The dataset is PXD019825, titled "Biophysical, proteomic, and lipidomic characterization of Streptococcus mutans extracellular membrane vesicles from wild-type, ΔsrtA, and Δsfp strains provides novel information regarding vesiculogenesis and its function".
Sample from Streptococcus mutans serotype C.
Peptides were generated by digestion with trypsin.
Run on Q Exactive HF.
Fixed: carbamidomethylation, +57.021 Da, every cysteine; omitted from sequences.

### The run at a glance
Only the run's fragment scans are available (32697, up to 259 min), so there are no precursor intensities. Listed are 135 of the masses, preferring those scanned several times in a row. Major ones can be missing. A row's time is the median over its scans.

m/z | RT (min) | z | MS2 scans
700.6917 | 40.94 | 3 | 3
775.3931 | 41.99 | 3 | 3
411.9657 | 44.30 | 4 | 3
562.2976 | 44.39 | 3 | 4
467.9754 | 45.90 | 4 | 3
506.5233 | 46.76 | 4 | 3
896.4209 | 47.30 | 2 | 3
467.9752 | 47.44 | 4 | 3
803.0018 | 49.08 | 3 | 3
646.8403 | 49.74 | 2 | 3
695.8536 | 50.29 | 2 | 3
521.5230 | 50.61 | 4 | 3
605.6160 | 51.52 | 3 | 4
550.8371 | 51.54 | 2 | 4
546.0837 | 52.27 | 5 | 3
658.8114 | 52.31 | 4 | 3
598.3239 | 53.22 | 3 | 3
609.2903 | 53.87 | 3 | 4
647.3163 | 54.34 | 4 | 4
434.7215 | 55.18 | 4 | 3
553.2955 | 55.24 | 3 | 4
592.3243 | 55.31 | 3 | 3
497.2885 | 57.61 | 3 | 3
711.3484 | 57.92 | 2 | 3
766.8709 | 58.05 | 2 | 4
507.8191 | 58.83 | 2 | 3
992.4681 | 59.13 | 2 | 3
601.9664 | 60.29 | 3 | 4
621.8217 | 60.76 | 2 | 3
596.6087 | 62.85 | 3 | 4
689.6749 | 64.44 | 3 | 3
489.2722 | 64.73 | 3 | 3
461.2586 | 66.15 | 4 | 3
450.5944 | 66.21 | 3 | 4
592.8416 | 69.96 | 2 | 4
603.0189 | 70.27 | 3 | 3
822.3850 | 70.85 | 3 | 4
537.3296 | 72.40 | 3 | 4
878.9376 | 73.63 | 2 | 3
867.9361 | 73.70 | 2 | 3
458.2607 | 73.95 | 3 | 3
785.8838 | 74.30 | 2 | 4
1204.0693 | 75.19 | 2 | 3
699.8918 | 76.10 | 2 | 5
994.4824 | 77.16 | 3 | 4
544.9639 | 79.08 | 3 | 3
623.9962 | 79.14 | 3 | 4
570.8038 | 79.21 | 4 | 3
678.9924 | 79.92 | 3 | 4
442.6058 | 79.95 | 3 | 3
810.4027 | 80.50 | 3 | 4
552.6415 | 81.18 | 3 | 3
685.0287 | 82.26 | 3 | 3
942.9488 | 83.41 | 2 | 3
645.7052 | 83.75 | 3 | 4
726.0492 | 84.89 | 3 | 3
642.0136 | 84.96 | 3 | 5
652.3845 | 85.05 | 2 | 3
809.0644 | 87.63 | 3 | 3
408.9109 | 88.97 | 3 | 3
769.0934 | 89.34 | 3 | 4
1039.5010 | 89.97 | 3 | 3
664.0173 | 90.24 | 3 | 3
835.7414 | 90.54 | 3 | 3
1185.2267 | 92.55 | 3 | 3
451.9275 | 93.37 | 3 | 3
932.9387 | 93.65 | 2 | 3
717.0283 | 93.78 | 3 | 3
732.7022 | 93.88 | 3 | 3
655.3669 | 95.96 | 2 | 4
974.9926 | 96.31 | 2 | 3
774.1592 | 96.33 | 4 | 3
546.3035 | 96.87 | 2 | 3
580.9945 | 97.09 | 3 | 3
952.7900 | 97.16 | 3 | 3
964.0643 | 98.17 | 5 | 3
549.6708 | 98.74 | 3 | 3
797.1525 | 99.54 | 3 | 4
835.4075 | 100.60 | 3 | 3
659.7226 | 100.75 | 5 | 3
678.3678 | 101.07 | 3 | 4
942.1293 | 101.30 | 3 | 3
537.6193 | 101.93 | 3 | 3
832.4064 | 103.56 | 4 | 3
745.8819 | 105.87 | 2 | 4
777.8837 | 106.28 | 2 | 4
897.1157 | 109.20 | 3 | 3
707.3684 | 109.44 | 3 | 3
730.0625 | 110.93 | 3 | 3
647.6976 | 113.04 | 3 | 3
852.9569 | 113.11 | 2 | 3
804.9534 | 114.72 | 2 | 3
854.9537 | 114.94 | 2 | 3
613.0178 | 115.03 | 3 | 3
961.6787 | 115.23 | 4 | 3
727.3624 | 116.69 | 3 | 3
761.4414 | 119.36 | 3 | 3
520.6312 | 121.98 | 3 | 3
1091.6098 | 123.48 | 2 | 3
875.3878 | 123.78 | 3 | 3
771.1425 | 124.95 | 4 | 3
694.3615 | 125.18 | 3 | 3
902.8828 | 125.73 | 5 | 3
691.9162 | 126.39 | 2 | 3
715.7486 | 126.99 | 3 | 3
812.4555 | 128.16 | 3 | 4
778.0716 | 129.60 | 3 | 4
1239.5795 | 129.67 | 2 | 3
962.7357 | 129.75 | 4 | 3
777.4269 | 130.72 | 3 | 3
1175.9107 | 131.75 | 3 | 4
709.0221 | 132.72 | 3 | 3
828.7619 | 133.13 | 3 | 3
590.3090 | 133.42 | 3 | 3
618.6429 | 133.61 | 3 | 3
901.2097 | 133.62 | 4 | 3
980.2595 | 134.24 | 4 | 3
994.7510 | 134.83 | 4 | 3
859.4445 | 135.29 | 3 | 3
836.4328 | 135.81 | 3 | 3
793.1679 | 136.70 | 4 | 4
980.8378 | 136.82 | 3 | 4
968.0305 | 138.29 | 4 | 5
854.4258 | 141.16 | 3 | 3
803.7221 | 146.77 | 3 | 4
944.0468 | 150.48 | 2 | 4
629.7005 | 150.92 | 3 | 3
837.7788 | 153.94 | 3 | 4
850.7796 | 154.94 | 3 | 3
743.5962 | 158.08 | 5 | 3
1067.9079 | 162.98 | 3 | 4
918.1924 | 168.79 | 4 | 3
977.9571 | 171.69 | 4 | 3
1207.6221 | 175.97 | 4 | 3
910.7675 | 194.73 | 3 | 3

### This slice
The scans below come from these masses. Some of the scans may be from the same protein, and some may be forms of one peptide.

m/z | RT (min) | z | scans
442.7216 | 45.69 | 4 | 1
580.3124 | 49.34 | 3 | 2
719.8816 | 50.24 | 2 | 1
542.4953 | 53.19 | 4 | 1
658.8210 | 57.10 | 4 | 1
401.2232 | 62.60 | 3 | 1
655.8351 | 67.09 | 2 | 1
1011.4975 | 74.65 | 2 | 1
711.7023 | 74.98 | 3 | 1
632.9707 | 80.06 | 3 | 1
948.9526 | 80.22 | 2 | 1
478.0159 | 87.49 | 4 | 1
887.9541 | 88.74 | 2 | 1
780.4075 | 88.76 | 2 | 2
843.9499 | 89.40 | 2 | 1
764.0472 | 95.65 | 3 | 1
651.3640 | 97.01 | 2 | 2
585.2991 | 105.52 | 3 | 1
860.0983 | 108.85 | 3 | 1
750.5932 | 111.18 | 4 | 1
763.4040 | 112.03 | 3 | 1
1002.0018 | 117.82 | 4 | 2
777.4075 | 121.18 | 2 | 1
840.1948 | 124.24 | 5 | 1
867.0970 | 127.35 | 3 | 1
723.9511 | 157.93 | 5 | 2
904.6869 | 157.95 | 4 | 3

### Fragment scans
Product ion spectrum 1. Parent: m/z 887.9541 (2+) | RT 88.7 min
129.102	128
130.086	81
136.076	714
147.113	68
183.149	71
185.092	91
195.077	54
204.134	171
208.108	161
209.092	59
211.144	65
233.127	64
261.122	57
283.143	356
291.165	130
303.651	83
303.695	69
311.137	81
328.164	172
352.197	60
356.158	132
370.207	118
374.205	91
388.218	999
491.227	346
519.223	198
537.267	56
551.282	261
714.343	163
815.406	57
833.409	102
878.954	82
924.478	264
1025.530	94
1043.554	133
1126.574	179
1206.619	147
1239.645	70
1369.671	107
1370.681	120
Matches:
1. QPFYITTPIYYPSGK - 99%
Source protein: Methionine--tRNA ligase (metS, Q8DSW8)
Peaks accounted for: {"y4": 388.218, "immonium Y": 136.076, "internal FY-CO": 283.143, "y8": 924.478, "y5": 551.282, "b4-NH3": 519.223, "y10": 1126.574, "y2": 204.134, "y6": 714.343, "b2-H2O": 208.108, "b10-H2O": 1206.619, "b9-H2O": 1043.554, "b3-NH3": 356.158, "y3": 291.165, "y1-H2O": 129.102, "b11-H2O 13C": 1370.681, "y4-H2O": 370.207, "b11-H2O": 1369.671, "b7-H2O": 833.409, "y9": 1025.530, "internal PS": 185.092, "internal PIY": 374.205, "precursor-H2O²⁺": 878.954, "internal FY": 311.137, "y1-NH3": 130.086, "internal PI-CO": 183.149, "y1": 147.113, "internal PI": 211.144, "internal YP-CO": 233.127, "b2-NH3": 209.092, "internal YP": 261.122, "y14-NH3²⁺": 815.406, "internal PIYY": 537.267}

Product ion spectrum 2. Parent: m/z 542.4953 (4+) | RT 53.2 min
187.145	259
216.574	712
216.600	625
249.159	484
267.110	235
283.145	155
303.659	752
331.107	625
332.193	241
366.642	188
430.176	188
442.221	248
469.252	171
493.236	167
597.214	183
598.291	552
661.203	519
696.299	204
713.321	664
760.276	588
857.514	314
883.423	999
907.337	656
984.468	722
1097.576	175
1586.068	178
Matches:
1. M(ox)M(ox)NHDVFYLTGLDEHGQK - 99%
Source protein: Methionine--tRNA ligase (metS, Q8DSW8)
Peaks accounted for: {"y8": 883.423, "y9": 984.468, "y6": 713.321, "b7": 907.337, "b5²⁺": 331.107, "b6": 760.276, "y5": 598.291, "b5": 661.203, "y8²⁺": 442.221, "y3": 332.193, "internal EH": 267.110, "y6-NH3": 696.299, "y10": 1097.576, "y4": 469.252}

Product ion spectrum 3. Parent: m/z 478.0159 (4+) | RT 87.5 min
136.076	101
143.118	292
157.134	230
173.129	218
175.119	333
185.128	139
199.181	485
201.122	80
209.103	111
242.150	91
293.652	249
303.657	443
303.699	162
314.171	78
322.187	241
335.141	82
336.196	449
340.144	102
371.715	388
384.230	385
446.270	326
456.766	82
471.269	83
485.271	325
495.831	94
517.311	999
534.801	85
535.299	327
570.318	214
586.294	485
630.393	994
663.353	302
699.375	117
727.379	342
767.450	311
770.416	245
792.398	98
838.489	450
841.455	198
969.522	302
Matches:
1. AKRDDLAAVMAHLAASLR - 99%
Source protein: Methionine--tRNA ligase (metS, Q8DSW8)
Peaks accounted for: {"y5": 517.311, "y6": 630.393, "b5": 586.294, "y8": 838.489, "y7²⁺": 384.230, "y1": 175.119, "y4": 446.270, "y9²⁺": 485.271, "y7": 767.450, "y9": 969.522, "b5²⁺": 293.652, "b7": 770.416, "internal SL-CO": 173.129, "y11²⁺": 570.318, "b8": 841.455, "b6": 699.375, "internal AH": 209.103, "internal MAH": 340.144, "internal AAV": 242.150, "y10²⁺": 534.801, "b4": 471.269, "internal SL": 201.122}
Probable co-eluting peptide: IAELITEGANVFR/3 at m/z 478.26, with b2 185.128, b3 314.171, y2 322.187, y4 535.299, y6 663.353, y7 792.398

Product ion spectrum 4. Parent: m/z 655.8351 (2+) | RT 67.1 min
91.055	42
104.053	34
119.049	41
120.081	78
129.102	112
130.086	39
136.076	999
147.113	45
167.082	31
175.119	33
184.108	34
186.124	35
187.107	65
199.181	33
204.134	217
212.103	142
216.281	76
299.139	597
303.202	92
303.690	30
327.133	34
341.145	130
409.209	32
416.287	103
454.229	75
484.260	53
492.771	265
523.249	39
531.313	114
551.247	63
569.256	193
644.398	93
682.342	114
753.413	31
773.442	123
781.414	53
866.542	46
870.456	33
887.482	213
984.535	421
Matches:
1. YYPNELDLVGK - 99%
Source protein: Methionine--tRNA ligase (metS, Q8DSW8)
Peaks accounted for: {"immonium Y": 136.076, "a2": 299.139, "y9": 984.535, "y9²⁺": 492.771, "y2": 204.134, "y8": 887.482, "internal PNELD": 569.256, "internal PN": 212.103, "internal PNE": 341.145, "y7": 773.442, "y5": 531.313, "internal PNELDL": 682.342, "y1-H2O": 129.102, "y4": 416.287, "y6": 644.398, "y3": 303.202, "internal PNEL": 454.229, "y2-NH3": 187.107, "y9-NH3²⁺": 484.260, "y1": 147.113, "y1-NH3": 130.086, "y2-H2O": 186.124, "internal PN-CO": 184.108, "b2": 327.133, "y8-NH3": 870.456}

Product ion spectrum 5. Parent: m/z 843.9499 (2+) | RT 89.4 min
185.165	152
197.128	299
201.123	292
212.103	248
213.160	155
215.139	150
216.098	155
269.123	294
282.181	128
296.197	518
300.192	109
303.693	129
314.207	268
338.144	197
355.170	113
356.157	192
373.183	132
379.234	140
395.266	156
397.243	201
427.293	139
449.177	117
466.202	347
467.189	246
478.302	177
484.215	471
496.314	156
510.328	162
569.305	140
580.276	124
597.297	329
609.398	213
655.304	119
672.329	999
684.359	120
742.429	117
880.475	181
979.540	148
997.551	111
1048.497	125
Matches:
1. LTVLTVDSSVPNGSQIG - 90%
Source protein: Methionine--tRNA ligase (metS, Q8DSW8)
Peaks accounted for: {"y7": 672.329, "b3-H2O": 296.197, "internal PNGSQ": 484.215, "internal PNGSQI": 597.297, "b2-H2O": 197.128, "internal PNG": 269.123, "b3": 314.207, "b6-H2O": 609.398, "internal PNGS": 356.157, "b5-H2O": 510.328, "b2": 215.139, "b4": 427.293, "y7-NH3": 655.304, "b7": 742.429, "b10-H2O": 997.551}

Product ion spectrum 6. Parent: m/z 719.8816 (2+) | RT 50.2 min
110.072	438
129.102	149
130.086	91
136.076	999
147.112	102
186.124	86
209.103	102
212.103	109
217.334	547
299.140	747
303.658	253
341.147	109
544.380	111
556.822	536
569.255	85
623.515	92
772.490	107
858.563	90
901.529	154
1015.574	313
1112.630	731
Relative to scan 4, the neutral mass is about 128.09 Da heavier. Shared peaks include that scan's y1. Moved by the same mass: that scan's y4 to 544.380 (y5 here), y6 to 772.490 (y7 here), y7 to 901.529 (y8 here), y8 to 1015.574 (y9 here), y9 to 1112.630 (y10 here).
Matches:
1. YYPNELDLVGKK - 99%
Source protein: Methionine--tRNA ligase (metS, Q8DSW8)
Peaks accounted for: {"immonium Y": 136.076, "a2": 299.140, "y10": 1112.630, "y10²⁺": 556.822, "y9": 1015.574, "y8": 901.529, "y1-H2O": 129.102, "y5": 544.380, "internal PNE": 341.147, "internal PN": 212.103, "y7": 772.490, "y1": 147.112, "y1-NH3": 130.086, "internal GK": 186.124, "internal PNELD": 569.255}

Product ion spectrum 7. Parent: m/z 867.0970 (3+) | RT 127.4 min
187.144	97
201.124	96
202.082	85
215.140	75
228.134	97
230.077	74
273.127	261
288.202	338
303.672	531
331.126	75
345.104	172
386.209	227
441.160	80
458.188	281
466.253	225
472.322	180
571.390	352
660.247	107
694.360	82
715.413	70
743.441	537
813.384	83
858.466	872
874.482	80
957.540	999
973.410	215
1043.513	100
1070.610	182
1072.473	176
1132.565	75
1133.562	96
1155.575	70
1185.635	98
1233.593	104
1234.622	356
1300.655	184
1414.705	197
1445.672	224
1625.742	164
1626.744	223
Matches:
1. NSEEEAIEAVLNDDIVDGDVVVVR - 99%
Source protein: Dihydroxy-acid dehydratase (ilvD, Q8DRT7)
Peaks accounted for: {"y9": 957.540, "y8": 858.466, "y7": 743.441, "y23-NH3²⁺": 1234.622, "y5": 571.390, "internal LNDD": 458.188, "b15-NH3 13C": 1626.744, "b9": 973.410, "y13": 1414.705, "y12": 1300.655, "y10": 1070.610, "y4": 472.322, "b10": 1072.473, "internal NDD": 345.104, "b15-NH3": 1625.742, "b6": 660.247, "y11": 1185.635, "internal LN": 228.134, "b2": 202.082, "b3": 331.126, "internal ND": 230.077}

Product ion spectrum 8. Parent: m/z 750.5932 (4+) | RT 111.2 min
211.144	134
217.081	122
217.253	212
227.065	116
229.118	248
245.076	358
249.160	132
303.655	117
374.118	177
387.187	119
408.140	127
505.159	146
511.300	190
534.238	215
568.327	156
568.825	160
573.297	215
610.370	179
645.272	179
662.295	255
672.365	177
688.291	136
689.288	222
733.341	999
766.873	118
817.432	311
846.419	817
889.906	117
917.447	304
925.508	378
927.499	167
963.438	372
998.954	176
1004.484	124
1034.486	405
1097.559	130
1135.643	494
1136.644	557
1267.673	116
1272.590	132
Matches:
1. LDMDEEIAYIKEQMGDNSAIAQEEEK - 90%
Source protein: Methionine--tRNA ligase (metS, Q8DSW8)
Peaks accounted for: {"y6": 733.341, "y7": 846.419, "y8": 917.447, "y5": 662.295, "b2": 229.118, "y4": 534.238, "y5-NH3": 645.272, "internal DEE": 374.118, "internal MDEE": 505.159, "y9": 1004.484, "y3-H2O": 387.187}

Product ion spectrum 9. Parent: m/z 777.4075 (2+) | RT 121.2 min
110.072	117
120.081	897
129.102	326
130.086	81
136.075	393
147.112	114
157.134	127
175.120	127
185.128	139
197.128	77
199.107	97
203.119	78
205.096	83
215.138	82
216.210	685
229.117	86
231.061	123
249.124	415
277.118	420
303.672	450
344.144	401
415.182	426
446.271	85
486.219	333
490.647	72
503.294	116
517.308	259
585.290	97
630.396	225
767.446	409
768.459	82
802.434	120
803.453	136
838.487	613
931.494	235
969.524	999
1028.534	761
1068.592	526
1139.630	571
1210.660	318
Against scan 3, this peptide measures about 355.23 Da lighter. Shared peaks include scan 3's y1, y4, y5, y6, y7, y8 and y9. Shifted by that mass: scan 3's b5 to 231.061 (b2 here), b6 to 344.144 (b3 here), b7 to 415.182 (b4 here), b8 to 486.219 (b5 here).
Matches:
1. DDLAAVMAHLAASLR - 99%
Source protein: Methionine--tRNA ligase (metS, Q8DSW8)
Peaks accounted for: {"y9": 969.524, "y8": 838.487, "y11": 1139.630, "y10": 1068.592, "b4": 415.182, "y7": 767.446, "b3": 344.144, "b5": 486.219, "y12": 1210.660, "y5": 517.308, "y6": 630.396, "internal LA": 185.128, "y1": 175.120, "internal LA-CO": 157.134, "b2": 231.061, "immonium H": 110.072, "b6": 585.290, "internal DL": 229.117, "y4": 446.271}

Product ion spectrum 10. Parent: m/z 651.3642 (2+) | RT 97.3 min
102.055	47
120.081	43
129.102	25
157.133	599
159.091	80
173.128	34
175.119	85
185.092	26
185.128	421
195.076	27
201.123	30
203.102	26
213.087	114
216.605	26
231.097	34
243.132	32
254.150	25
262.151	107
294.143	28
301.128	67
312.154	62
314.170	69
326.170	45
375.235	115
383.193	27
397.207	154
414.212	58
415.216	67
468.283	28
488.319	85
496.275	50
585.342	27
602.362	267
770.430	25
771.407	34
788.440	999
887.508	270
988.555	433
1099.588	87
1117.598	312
Matches:
1. ALETVWNIISR - 99%
Source protein: Methionine--tRNA ligase (metS, Q8DSW8)
Peaks accounted for: {"y6": 788.440, "a2": 157.133, "y8": 988.555, "b2": 185.128, "y9": 1117.598, "y7": 887.508, "y5": 602.362, "b4-H2O": 397.207, "y3": 375.235, "internal ET-H2O": 213.087, "y2": 262.151, "y9-H2O": 1099.588, "y1": 175.119, "y4": 488.319, "immonium W": 159.091, "b3": 314.170, "internal WN": 301.128, "b4": 415.216, "internal WNI": 414.212, "b5-H2O": 496.275, "immonium E": 102.055, "internal ET": 231.097, "internal TV-CO": 173.128, "y6-NH3": 771.407, "internal LE": 243.132, "internal TV": 201.123, "internal ET-CO": 203.102, "y6-H2O": 770.430}

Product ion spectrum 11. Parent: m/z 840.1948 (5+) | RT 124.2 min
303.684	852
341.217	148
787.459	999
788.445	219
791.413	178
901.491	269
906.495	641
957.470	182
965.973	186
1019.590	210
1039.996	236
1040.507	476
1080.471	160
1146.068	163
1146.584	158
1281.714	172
Matches:
1. LDMDEEIAYIKEQMGDNSAIAQEEEKEWNPTTVELK - 60%
2. other - 40%
Source protein: Methionine--tRNA ligase (metS, Q8DSW8), if the peptide is right
Peaks accounted for: {"y7": 787.459, "y8": 901.491, "y16²⁺": 965.973, "y16-NH3²⁺": 957.470, "b9": 1080.471}

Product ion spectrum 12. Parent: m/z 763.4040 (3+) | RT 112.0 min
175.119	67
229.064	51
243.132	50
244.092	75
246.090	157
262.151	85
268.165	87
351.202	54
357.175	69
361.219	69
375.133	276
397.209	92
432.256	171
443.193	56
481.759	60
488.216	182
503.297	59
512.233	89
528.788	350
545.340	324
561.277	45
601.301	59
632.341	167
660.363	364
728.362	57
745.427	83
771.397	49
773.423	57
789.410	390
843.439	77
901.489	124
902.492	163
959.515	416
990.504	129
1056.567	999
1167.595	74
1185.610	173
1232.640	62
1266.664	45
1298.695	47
Matches:
1. MNEIIKNFIEPGLEDLAVSR - 99%
Source protein: Methionine--tRNA ligase (metS, Q8DSW8)
Peaks accounted for: {"y10": 1056.567, "y9": 959.515, "y7": 789.410, "y6": 660.363, "y10²⁺": 528.788, "y5": 545.340, "b3": 375.133, "b4": 488.216, "y11": 1185.610, "y4": 432.256, "y8": 902.492, "b2": 246.090, "b8": 990.504, "internal IEPG": 397.209, "internal PGLED": 512.233, "internal PGL": 268.165, "y2": 262.151, "b7": 843.439, "internal NE": 244.092, "y11-H2O": 1167.595, "internal NEI": 357.175, "y3": 361.219, "y1": 175.119, "b10": 1232.640, "internal IKNF": 503.297, "b5": 601.301, "b2-NH3": 229.064, "internal EI": 243.132, "y7-H2O": 771.397, "y12": 1298.695}

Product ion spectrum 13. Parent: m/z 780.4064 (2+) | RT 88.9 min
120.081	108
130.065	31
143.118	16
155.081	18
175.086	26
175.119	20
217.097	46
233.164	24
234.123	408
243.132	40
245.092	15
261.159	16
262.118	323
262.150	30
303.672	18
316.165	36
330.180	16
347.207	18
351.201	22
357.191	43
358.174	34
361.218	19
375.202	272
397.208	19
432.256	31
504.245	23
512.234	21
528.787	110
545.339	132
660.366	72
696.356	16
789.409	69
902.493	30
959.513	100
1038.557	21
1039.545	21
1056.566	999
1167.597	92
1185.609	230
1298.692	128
Compared with scan 12, this peptide measures about 728.39 Da lighter. Recurring here: that scan's y6, y7, y8, y9, y10, y10²⁺, y11 and y12. Moved by the same mass: scan 12's b8 to 262.118 (b2 here), b10 to 504.245 (b4 here).
Matches:
1. NFIEPGLEDLAVSR - 99%
Source protein: Methionine--tRNA ligase (metS, Q8DSW8)
Peaks accounted for: {"y10": 1056.566, "a2": 234.123, "b2": 262.118, "b3": 375.202, "y11": 1185.609, "y5": 545.339, "y12": 1298.692, "y10²⁺": 528.787, "immonium F": 120.081, "y9": 959.513, "y11-H2O": 1167.597, "y6": 660.366, "y7": 789.409, "b3-H2O": 357.191, "internal IE": 243.132, "b3-NH3": 358.174, "y4": 432.256, "y8": 902.493, "y2": 262.150, "internal FI-CO": 233.164, "b4": 504.245, "y10-NH3": 1039.545, "internal PGLED": 512.234, "y10-H2O": 1038.557, "y1": 175.119, "internal IEPG": 397.208, "y3": 361.218, "a3": 347.207, "internal PG": 155.081, "internal FI": 261.159, "b2-NH3": 245.092}

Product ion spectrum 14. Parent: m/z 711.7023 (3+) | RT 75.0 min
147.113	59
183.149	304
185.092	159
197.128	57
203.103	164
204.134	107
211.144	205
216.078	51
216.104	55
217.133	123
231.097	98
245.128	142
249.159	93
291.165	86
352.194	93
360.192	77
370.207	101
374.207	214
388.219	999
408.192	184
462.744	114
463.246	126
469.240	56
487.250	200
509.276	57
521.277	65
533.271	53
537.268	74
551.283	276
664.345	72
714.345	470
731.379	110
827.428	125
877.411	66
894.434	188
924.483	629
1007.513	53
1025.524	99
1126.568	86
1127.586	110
Relative to scan 1, this peptide measures about 358.19 Da heavier. Shared peaks include that scan's y2, y3, y4, y5, y6, y8, y9 and y10.
Matches:
1. TEKQPFYITTPIYYPSGK - 99%
Source protein: Methionine--tRNA ligase (metS, Q8DSW8)
Peaks accounted for: {"y4": 388.219, "y8": 924.483, "y6": 714.345, "internal PI-CO": 183.149, "y5": 551.283, "internal PIY": 374.207, "internal PI": 211.144, "b4": 487.250, "b7": 894.434, "internal PFY": 408.192, "a2": 203.103, "internal PS": 185.092, "internal PF": 245.128, "y8²⁺ 13C": 463.246, "y7": 827.428, "internal PF-CO": 217.133, "y8²⁺": 462.744, "y2": 204.134, "y4-H2O": 370.207, "y9": 1025.524, "b2": 231.097, "y10": 1126.568, "y3": 291.165, "internal PIYY": 537.268, "b7-NH3": 877.411, "internal PFYI": 521.277, "y1": 147.113, "b4-H2O": 469.240, "y5-H2O": 533.271, "b8": 1007.513}

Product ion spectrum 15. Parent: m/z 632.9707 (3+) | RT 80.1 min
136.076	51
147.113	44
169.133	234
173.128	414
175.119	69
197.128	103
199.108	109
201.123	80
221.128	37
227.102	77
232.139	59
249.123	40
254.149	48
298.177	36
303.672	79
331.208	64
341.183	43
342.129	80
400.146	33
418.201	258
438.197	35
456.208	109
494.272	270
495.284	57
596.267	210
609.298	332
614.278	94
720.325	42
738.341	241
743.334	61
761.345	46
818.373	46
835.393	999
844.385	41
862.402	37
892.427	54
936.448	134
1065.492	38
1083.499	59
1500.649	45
Matches:
1. SLPVGSDGTFTPEDYVGR - 99%
Source protein: Methionine--tRNA ligase (metS, Q8DSW8)
Peaks accounted for: {"y7": 835.393, "a2": 173.128, "y5": 609.298, "y4": 494.272, "y7²⁺": 418.201, "y6": 738.341, "internal PV-CO": 169.133, "y8": 936.448, "internal PVGSD": 456.208, "internal TP": 199.108, "internal PV": 197.128, "internal PED": 342.129, "b2": 201.123, "internal PE": 227.102, "y1": 175.119, "y3": 331.208, "y2": 232.139, "y9": 1083.499, "immonium Y": 136.076, "internal PVG": 254.149, "y7-NH3": 818.373, "y14": 1500.649, "internal PVGS": 341.183, "y6-H2O": 720.325, "internal TF": 249.123, "y9-H2O": 1065.492, "internal TF-CO": 221.128, "b3": 298.177}

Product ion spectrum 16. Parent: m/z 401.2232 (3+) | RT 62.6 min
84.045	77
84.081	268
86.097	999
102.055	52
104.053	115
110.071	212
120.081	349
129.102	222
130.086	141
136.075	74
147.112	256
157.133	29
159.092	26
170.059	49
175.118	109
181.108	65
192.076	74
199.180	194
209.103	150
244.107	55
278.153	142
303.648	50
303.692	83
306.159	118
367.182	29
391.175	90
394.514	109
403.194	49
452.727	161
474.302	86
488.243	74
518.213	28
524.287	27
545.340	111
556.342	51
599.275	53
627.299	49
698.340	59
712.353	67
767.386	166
Matches:
1. LIAHGWFVMK - 99%
Source protein: Methionine--tRNA ligase (metS, Q8DSW8)
Peaks accounted for: {"immonium L/I": 86.097, "immonium F": 120.081, "immonium K-NH3": 84.081, "y1": 147.112, "y1-H2O": 129.102, "immonium H": 110.071, "a2": 199.180, "y6": 767.386, "y7²⁺": 452.727, "internal AH": 209.103, "y2": 278.153, "y1-NH3": 130.086, "immonium M": 104.053, "internal GWF": 391.175, "y8²⁺": 488.243, "internal AH-CO": 181.108, "internal GW": 244.107, "y4": 524.287, "immonium W": 159.092}

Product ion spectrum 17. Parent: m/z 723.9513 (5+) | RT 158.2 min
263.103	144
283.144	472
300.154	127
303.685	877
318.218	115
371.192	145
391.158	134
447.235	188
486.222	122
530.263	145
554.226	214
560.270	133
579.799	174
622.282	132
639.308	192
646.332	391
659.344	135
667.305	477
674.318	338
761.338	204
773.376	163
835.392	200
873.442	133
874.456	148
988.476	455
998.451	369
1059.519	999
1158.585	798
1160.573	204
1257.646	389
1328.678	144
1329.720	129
Matches:
1. YFGGEIPAYVENVTDFDADLAAVVADNLAQYHK - 90%
Source protein: Methionine--tRNA ligase (metS, Q8DSW8)
Peaks accounted for: {"y9": 1059.519, "y10": 1158.585, "b6": 667.305, "a2": 283.144, "y8": 988.476, "y5": 646.332, "y11": 1257.646, "b9": 998.451, "b5": 554.226, "b8": 835.392, "a6": 639.308, "y3": 447.235, "y10²⁺": 579.799, "internal ADLA": 371.192, "y9²⁺": 530.263, "y12": 1328.678, "internal DF": 263.103, "internal FGGE": 391.158, "y7": 873.442, "internal PAYVE": 560.270, "internal GEI": 300.154, "y8-NH3²⁺": 486.222}

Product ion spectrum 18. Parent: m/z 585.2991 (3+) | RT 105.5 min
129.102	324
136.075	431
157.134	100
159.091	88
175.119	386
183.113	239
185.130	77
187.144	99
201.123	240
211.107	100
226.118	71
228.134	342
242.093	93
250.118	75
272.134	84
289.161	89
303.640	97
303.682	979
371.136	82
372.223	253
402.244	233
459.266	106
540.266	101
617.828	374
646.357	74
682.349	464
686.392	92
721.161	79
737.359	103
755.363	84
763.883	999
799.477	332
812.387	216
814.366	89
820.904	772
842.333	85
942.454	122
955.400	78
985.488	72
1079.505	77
Matches:
1. INYELANDLGNLLNR with a sodium ion in place of a proton (+21.982 Da) (unlocalised) - 90%
Source protein: Methionine--tRNA ligase (metS, Q8DSW8)
Peaks accounted for: {"y13²⁺": 763.883, "y14²⁺": 820.904, "y12²⁺": 682.349, "immonium Y": 136.075, "y1": 175.119, "y11²⁺": 617.828, "b2": 228.134, "y7": 799.477, "y3": 402.244, "y14-NH3²⁺": 812.387, "b2-NH3": 211.107, "internal LA-CO": 157.134, "y6": 686.392, "y2": 289.161, "y2-NH3": 272.134, "y13-NH3²⁺": 755.363, "internal LA": 185.130}

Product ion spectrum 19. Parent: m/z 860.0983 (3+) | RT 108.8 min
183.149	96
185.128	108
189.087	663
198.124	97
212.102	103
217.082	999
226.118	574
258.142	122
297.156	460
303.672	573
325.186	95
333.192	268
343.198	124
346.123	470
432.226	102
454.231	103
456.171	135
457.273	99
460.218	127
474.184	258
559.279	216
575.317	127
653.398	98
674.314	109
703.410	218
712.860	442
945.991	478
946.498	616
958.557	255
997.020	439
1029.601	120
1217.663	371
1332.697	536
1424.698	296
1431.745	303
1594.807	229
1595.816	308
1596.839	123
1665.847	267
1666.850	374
Matches:
1. SEEAGITPQAYVDGMAVGVKELWK - 99%
Source protein: Methionine--tRNA ligase (metS, Q8DSW8)
Peaks accounted for: {"b2": 217.082, "a2": 189.087, "y17²⁺ 13C": 946.498, "internal PQ": 226.118, "y12": 1332.697, "y17²⁺": 945.991, "b3": 346.123, "internal PQA": 297.156, "y15 13C": 1666.850, "y11": 1217.663, "y14 13C": 1595.816, "y13": 1431.745, "y2": 333.192, "y15": 1665.847, "b5": 474.184, "y8": 958.557, "y14": 1594.807, "y5": 703.410, "b5-H2O": 456.171, "y4": 575.317, "internal PQAY": 460.218, "y5-H2O²⁺": 343.198, "internal KE": 258.142, "y9": 1029.601, "internal PQAYVD": 674.314, "internal PQ-CO": 198.124}

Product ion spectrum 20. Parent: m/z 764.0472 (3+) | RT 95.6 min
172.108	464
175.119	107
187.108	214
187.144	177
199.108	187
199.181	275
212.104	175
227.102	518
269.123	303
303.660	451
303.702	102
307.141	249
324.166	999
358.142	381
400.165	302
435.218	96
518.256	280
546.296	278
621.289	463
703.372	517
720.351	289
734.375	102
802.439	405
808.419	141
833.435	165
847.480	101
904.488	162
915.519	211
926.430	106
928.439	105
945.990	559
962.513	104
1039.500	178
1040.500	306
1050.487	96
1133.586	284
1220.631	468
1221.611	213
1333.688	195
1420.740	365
Matches:
1. GGPGMPEMLSLSSMIVGKGQGEK - 99%
Source protein: Dihydroxy-acid dehydratase (ilvD, Q8DRT7)
Peaks accounted for: {"y18²⁺": 945.990, "y7": 703.372, "y12": 1220.631, "y8": 802.439, "internal MPE": 358.142, "y14": 1420.740, "b4": 269.123, "b5": 400.165, "y11": 1133.586, "y5": 518.256, "y9": 915.519, "b3": 212.104}

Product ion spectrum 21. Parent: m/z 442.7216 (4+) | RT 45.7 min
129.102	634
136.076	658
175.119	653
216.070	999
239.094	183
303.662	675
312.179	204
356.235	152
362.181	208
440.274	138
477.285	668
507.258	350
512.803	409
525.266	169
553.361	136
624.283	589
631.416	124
Matches:
1. ELHFDISDEELKHR - 90%
Source protein: Dihydroxy-acid dehydratase (ilvD, Q8DRT7)
Peaks accounted for: {"y1": 175.119, "b5-H2O": 624.283, "y8²⁺": 507.258, "b3-H2O": 362.181, "y2": 312.179, "y3": 440.274, "y4": 553.361}

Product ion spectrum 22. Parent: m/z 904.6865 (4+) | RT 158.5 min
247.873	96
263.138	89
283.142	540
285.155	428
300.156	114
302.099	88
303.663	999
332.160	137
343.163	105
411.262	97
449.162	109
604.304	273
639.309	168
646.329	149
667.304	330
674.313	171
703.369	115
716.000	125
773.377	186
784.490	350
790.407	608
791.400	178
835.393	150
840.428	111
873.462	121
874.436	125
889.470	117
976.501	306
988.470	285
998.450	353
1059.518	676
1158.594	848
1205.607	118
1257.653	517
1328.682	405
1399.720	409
Same neutral mass as scan 17, at another charge and at about the same time. The peaks in common include that scan's b9, y5, y7, y8, y9, y10, y11 and y12.
Matches:
1. YFGGEIPAYVENVTDFDADLAAVVADNLAQYHK - 90%
Source protein: Methionine--tRNA ligase (metS, Q8DSW8)
Peaks accounted for: {"y10": 1158.594, "y9": 1059.518, "a2": 283.142, "y11": 1257.653, "y13": 1399.720, "y12": 1328.682, "b9": 998.450, "b6": 667.304, "y8": 988.470, "internal PAYVEN": 674.313, "a6": 639.309, "b8": 835.393, "y5": 646.329, "internal PAY": 332.160, "y7": 873.462, "internal GEI": 300.156, "internal DFDA": 449.162, "internal YV": 263.138, "internal DAD": 302.099}

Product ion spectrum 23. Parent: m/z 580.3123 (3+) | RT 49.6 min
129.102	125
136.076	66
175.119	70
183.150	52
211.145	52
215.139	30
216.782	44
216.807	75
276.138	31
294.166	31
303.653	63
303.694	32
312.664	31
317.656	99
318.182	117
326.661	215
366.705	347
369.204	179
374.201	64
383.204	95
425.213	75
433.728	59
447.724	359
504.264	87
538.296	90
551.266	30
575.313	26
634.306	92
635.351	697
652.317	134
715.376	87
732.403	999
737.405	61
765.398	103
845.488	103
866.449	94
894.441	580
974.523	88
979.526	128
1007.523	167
Matches:
1. HRQETIELPPLYSR - 99%
Source protein: Dihydroxy-acid dehydratase (ilvD, Q8DRT7)
Peaks accounted for: {"y6": 732.403, "y5": 635.351, "b7": 894.441, "b7²⁺": 447.724, "y6²⁺": 366.705, "b5²⁺": 326.661, "b8": 1007.523, "b5": 652.317, "a8": 979.526, "y5²⁺": 318.182, "y7": 845.488, "b6": 765.398, "b5-H2O²⁺": 317.656, "b6²⁺": 383.204, "a7": 866.449, "b5-H2O": 634.306, "y4": 538.296, "y8": 974.523, "b8²⁺": 504.264, "y6-NH3": 715.376, "y3": 425.213, "y1": 175.119, "immonium Y": 136.076, "b6-H2O²⁺": 374.201, "a6": 737.405, "internal LP": 211.145, "internal LP-CO": 183.150, "b4²⁺": 276.138, "b2": 294.166, "b4": 551.266, "internal TI": 215.139}

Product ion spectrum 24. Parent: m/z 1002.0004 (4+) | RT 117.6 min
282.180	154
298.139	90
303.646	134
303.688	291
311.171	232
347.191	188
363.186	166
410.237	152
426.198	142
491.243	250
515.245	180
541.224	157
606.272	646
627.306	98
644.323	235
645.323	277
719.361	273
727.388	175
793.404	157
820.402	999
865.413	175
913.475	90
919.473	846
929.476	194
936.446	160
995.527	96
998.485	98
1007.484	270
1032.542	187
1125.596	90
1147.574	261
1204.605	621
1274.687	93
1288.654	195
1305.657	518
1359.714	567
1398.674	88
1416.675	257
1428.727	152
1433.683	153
Matches:
1. FSGGTYGLVVGHIAPEAQDGGPIAYLQTGDIVTIDQDTK at M+1 - 70%
2. FSGGTYGLVVGHIAPEAQDGGPIAYLQ(deam)TGDIVTIDQDTK - 15%
3. other - 15%
Source protein: Dihydroxy-acid dehydratase (ilvD, Q8DRT7)
Peaks accounted for, taking the likeliest candidate: {"y7": 820.402, "y8": 919.473, "y5": 606.272, "y11": 1204.605, "b14": 1359.714, "y12": 1305.657, "y6": 719.361, "b21²⁺": 1007.484, "y10": 1147.574, "y13-NH3": 1416.675, "y4": 491.243, "y12-H2O²⁺": 644.323, "b13": 1288.654, "y9": 1032.542, "y3": 363.186, "b16²⁺": 793.404, "internal PEAQD": 541.224, "internal IAP": 282.180, "y13": 1433.683, "internal PEAQ": 426.198, "y5²⁺": 303.646, "b21-H2O²⁺": 998.485, "internal APE": 298.139}

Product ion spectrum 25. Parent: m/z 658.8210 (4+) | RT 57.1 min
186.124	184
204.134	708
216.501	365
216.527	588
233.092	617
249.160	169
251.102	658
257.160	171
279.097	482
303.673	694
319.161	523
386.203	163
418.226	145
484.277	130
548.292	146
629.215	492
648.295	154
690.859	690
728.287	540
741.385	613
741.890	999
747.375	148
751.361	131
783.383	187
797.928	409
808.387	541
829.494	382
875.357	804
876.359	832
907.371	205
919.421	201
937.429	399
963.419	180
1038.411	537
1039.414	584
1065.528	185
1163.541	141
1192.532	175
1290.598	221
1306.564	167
Matches:
1. MMNHDVFYLTGLDEHGQKIQQK - 90%
Source protein: Methionine--tRNA ligase (metS, Q8DSW8)
Peaks accounted for: {"y13²⁺ 13C": 741.890, "b7 13C": 876.359, "b7": 875.357, "y12²⁺": 690.859, "y13²⁺": 741.385, "b8 13C": 1039.414, "b6": 728.287, "b8": 1038.411, "b5": 629.215, "y14²⁺": 797.928, "y7": 829.494, "y2-H2O": 257.160, "y3-NH3": 386.203, "y9²⁺": 548.292}

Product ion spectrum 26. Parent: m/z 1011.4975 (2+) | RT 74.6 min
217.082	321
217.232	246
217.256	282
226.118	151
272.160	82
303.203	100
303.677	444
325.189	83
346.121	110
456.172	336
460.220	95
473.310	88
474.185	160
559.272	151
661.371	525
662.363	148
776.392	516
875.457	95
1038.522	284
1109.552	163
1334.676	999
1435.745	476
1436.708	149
Relative to scan 19, this peptide measures about 556.29 Da lighter. The peaks in common include scan 19's b2, b3 and b5. Shifted by that mass: that scan's y9 to 473.310 (y5 here), y11 to 661.371 (y7 here), y12 to 776.392 (y8 here), y13 to 875.457 (y9 here), y14 to 1038.522 (y10 here).
Matches:
1. SEEAGITPQAYVDGMAVGVK - 99%
Source protein: Methionine--tRNA ligase (metS, Q8DSW8)
Peaks accounted for: {"y13": 1334.676, "y7": 661.371, "y8": 776.392, "y14": 1435.745, "b5-H2O": 456.172, "b2": 217.082, "y10": 1038.522, "y11": 1109.552, "b5": 474.185, "internal PQ": 226.118, "b3": 346.121, "y3": 303.203, "internal PQAY": 460.220, "y9": 875.457, "y5": 473.310, "internal GIT": 272.160}

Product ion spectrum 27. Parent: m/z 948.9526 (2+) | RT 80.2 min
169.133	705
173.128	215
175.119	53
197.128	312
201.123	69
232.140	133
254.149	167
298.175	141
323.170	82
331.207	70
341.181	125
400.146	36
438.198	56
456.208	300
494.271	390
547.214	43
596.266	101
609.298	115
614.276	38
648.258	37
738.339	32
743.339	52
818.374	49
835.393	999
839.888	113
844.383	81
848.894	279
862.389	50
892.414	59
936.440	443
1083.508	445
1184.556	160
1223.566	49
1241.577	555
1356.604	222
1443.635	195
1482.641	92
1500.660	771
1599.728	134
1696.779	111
The same neutral mass as scan 15, at another charge and at about the same time. Shared peaks include that scan's y3, y4, y5, y6, y7, y8, y9 and y14.
Matches:
1. SLPVGSDGTFTPEDYVGR - 99%
Source protein: Methionine--tRNA ligase (metS, Q8DSW8)
Peaks accounted for: {"y7": 835.393, "y14": 1500.660, "internal PV-CO": 169.133, "y11": 1241.577, "y9": 1083.508, "y8": 936.440, "y4": 494.271, "internal PV": 197.128, "internal PVGSD": 456.208, "y16²⁺": 848.894, "y12": 1356.604, "a2": 173.128, "y13": 1443.635, "internal PVG": 254.149, "y10": 1184.556, "b3": 298.175, "y15": 1599.728, "y2": 232.140, "internal PVGS": 341.181, "y5": 609.298, "y16-H2O²⁺": 839.888, "y16": 1696.779, "y14-H2O": 1482.641, "y3": 331.207, "b2": 201.123, "y1": 175.119, "y7-NH3": 818.374, "y11-H2O": 1223.566, "y6": 738.339}

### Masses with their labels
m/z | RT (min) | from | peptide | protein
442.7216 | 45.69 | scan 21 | ELHFDISDEELKHR | ilvD
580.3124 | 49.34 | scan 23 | HRQETIELPPLYSR | ilvD
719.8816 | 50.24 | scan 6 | YYPNELDLVGKK | metS
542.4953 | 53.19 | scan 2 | M(ox)M(ox)NHDVFYLTGLDEHGQK | metS
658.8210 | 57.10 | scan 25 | MMNHDVFYLTGLDEHGQKIQQK | metS
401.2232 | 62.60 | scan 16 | LIAHGWFVMK | metS
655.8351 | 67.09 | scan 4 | YYPNELDLVGK | metS
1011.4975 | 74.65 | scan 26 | SEEAGITPQAYVDGMAVGVK | metS
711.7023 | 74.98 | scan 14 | TEKQPFYITTPIYYPSGK | metS
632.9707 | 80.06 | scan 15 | SLPVGSDGTFTPEDYVGR | metS
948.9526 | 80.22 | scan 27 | SLPVGSDGTFTPEDYVGR | metS
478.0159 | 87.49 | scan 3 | AKRDDLAAVMAHLAASLR | metS
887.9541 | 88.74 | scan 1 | QPFYITTPIYYPSGK | metS
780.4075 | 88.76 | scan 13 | NFIEPGLEDLAVSR | metS
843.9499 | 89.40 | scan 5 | LTVLTVDSSVPNGSQIG | metS
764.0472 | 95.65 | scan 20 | GGPGMPEMLSLSSMIVGKGQGEK | ilvD
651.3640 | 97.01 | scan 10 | ALETVWNIISR | metS
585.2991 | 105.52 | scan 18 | INYELANDLGNLLNR and a sodium ion in place of a proton (+21.982 Da), position not fixed by the fragments | metS
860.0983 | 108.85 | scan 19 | SEEAGITPQAYVDGMAVGVKELWK | metS
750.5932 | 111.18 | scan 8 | LDMDEEIAYIKEQMGDNSAIAQEEEK | metS
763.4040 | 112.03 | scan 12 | MNEIIKNFIEPGLEDLAVSR | metS
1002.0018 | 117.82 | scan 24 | FSGGTYGLVVGHIAPEAQDGGPIAYLQTGDIVTIDQDTK at M+1 (modification uncertain) | ilvD
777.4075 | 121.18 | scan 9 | DDLAAVMAHLAASLR | metS
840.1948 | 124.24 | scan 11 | LDMDEEIAYIKEQMGDNSAIAQEEEKEWNPTTVELK (uncertain) | metS, if the peptide is right
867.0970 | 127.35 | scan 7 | NSEEEAIEAVLNDDIVDGDVVVVR | ilvD
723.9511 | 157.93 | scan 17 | YFGGEIPAYVENVTDFDADLAAVVADNLAQYHK | metS
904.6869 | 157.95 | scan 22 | YFGGEIPAYVENVTDFDADLAAVVADNLAQYHK | metS

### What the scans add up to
- Scans 1, 2, 3, 4, 5, 6, 8, 9, 10, 12, 13, 14, 15, 16, 17, 18, 19, 22, 25, 26 and 27: 19 peptides of Methionine--tRNA ligase (metS, Q8DSW8). These scans cover residues 2-19, 40-85, 199-218, 298-307, 340-372, 380-412, 422-432, 450-467, 521-546, 611-622 and 653-669 of its 669 residues. Scan 11 may belong here too.
- Scans 7, 20, 21, 23 and 24: 5 peptides of Dihydroxy-acid dehydratase (ilvD, Q8DRT7). These scans cover residues 417-440, 446-468 and 477-541 of its 571 residues.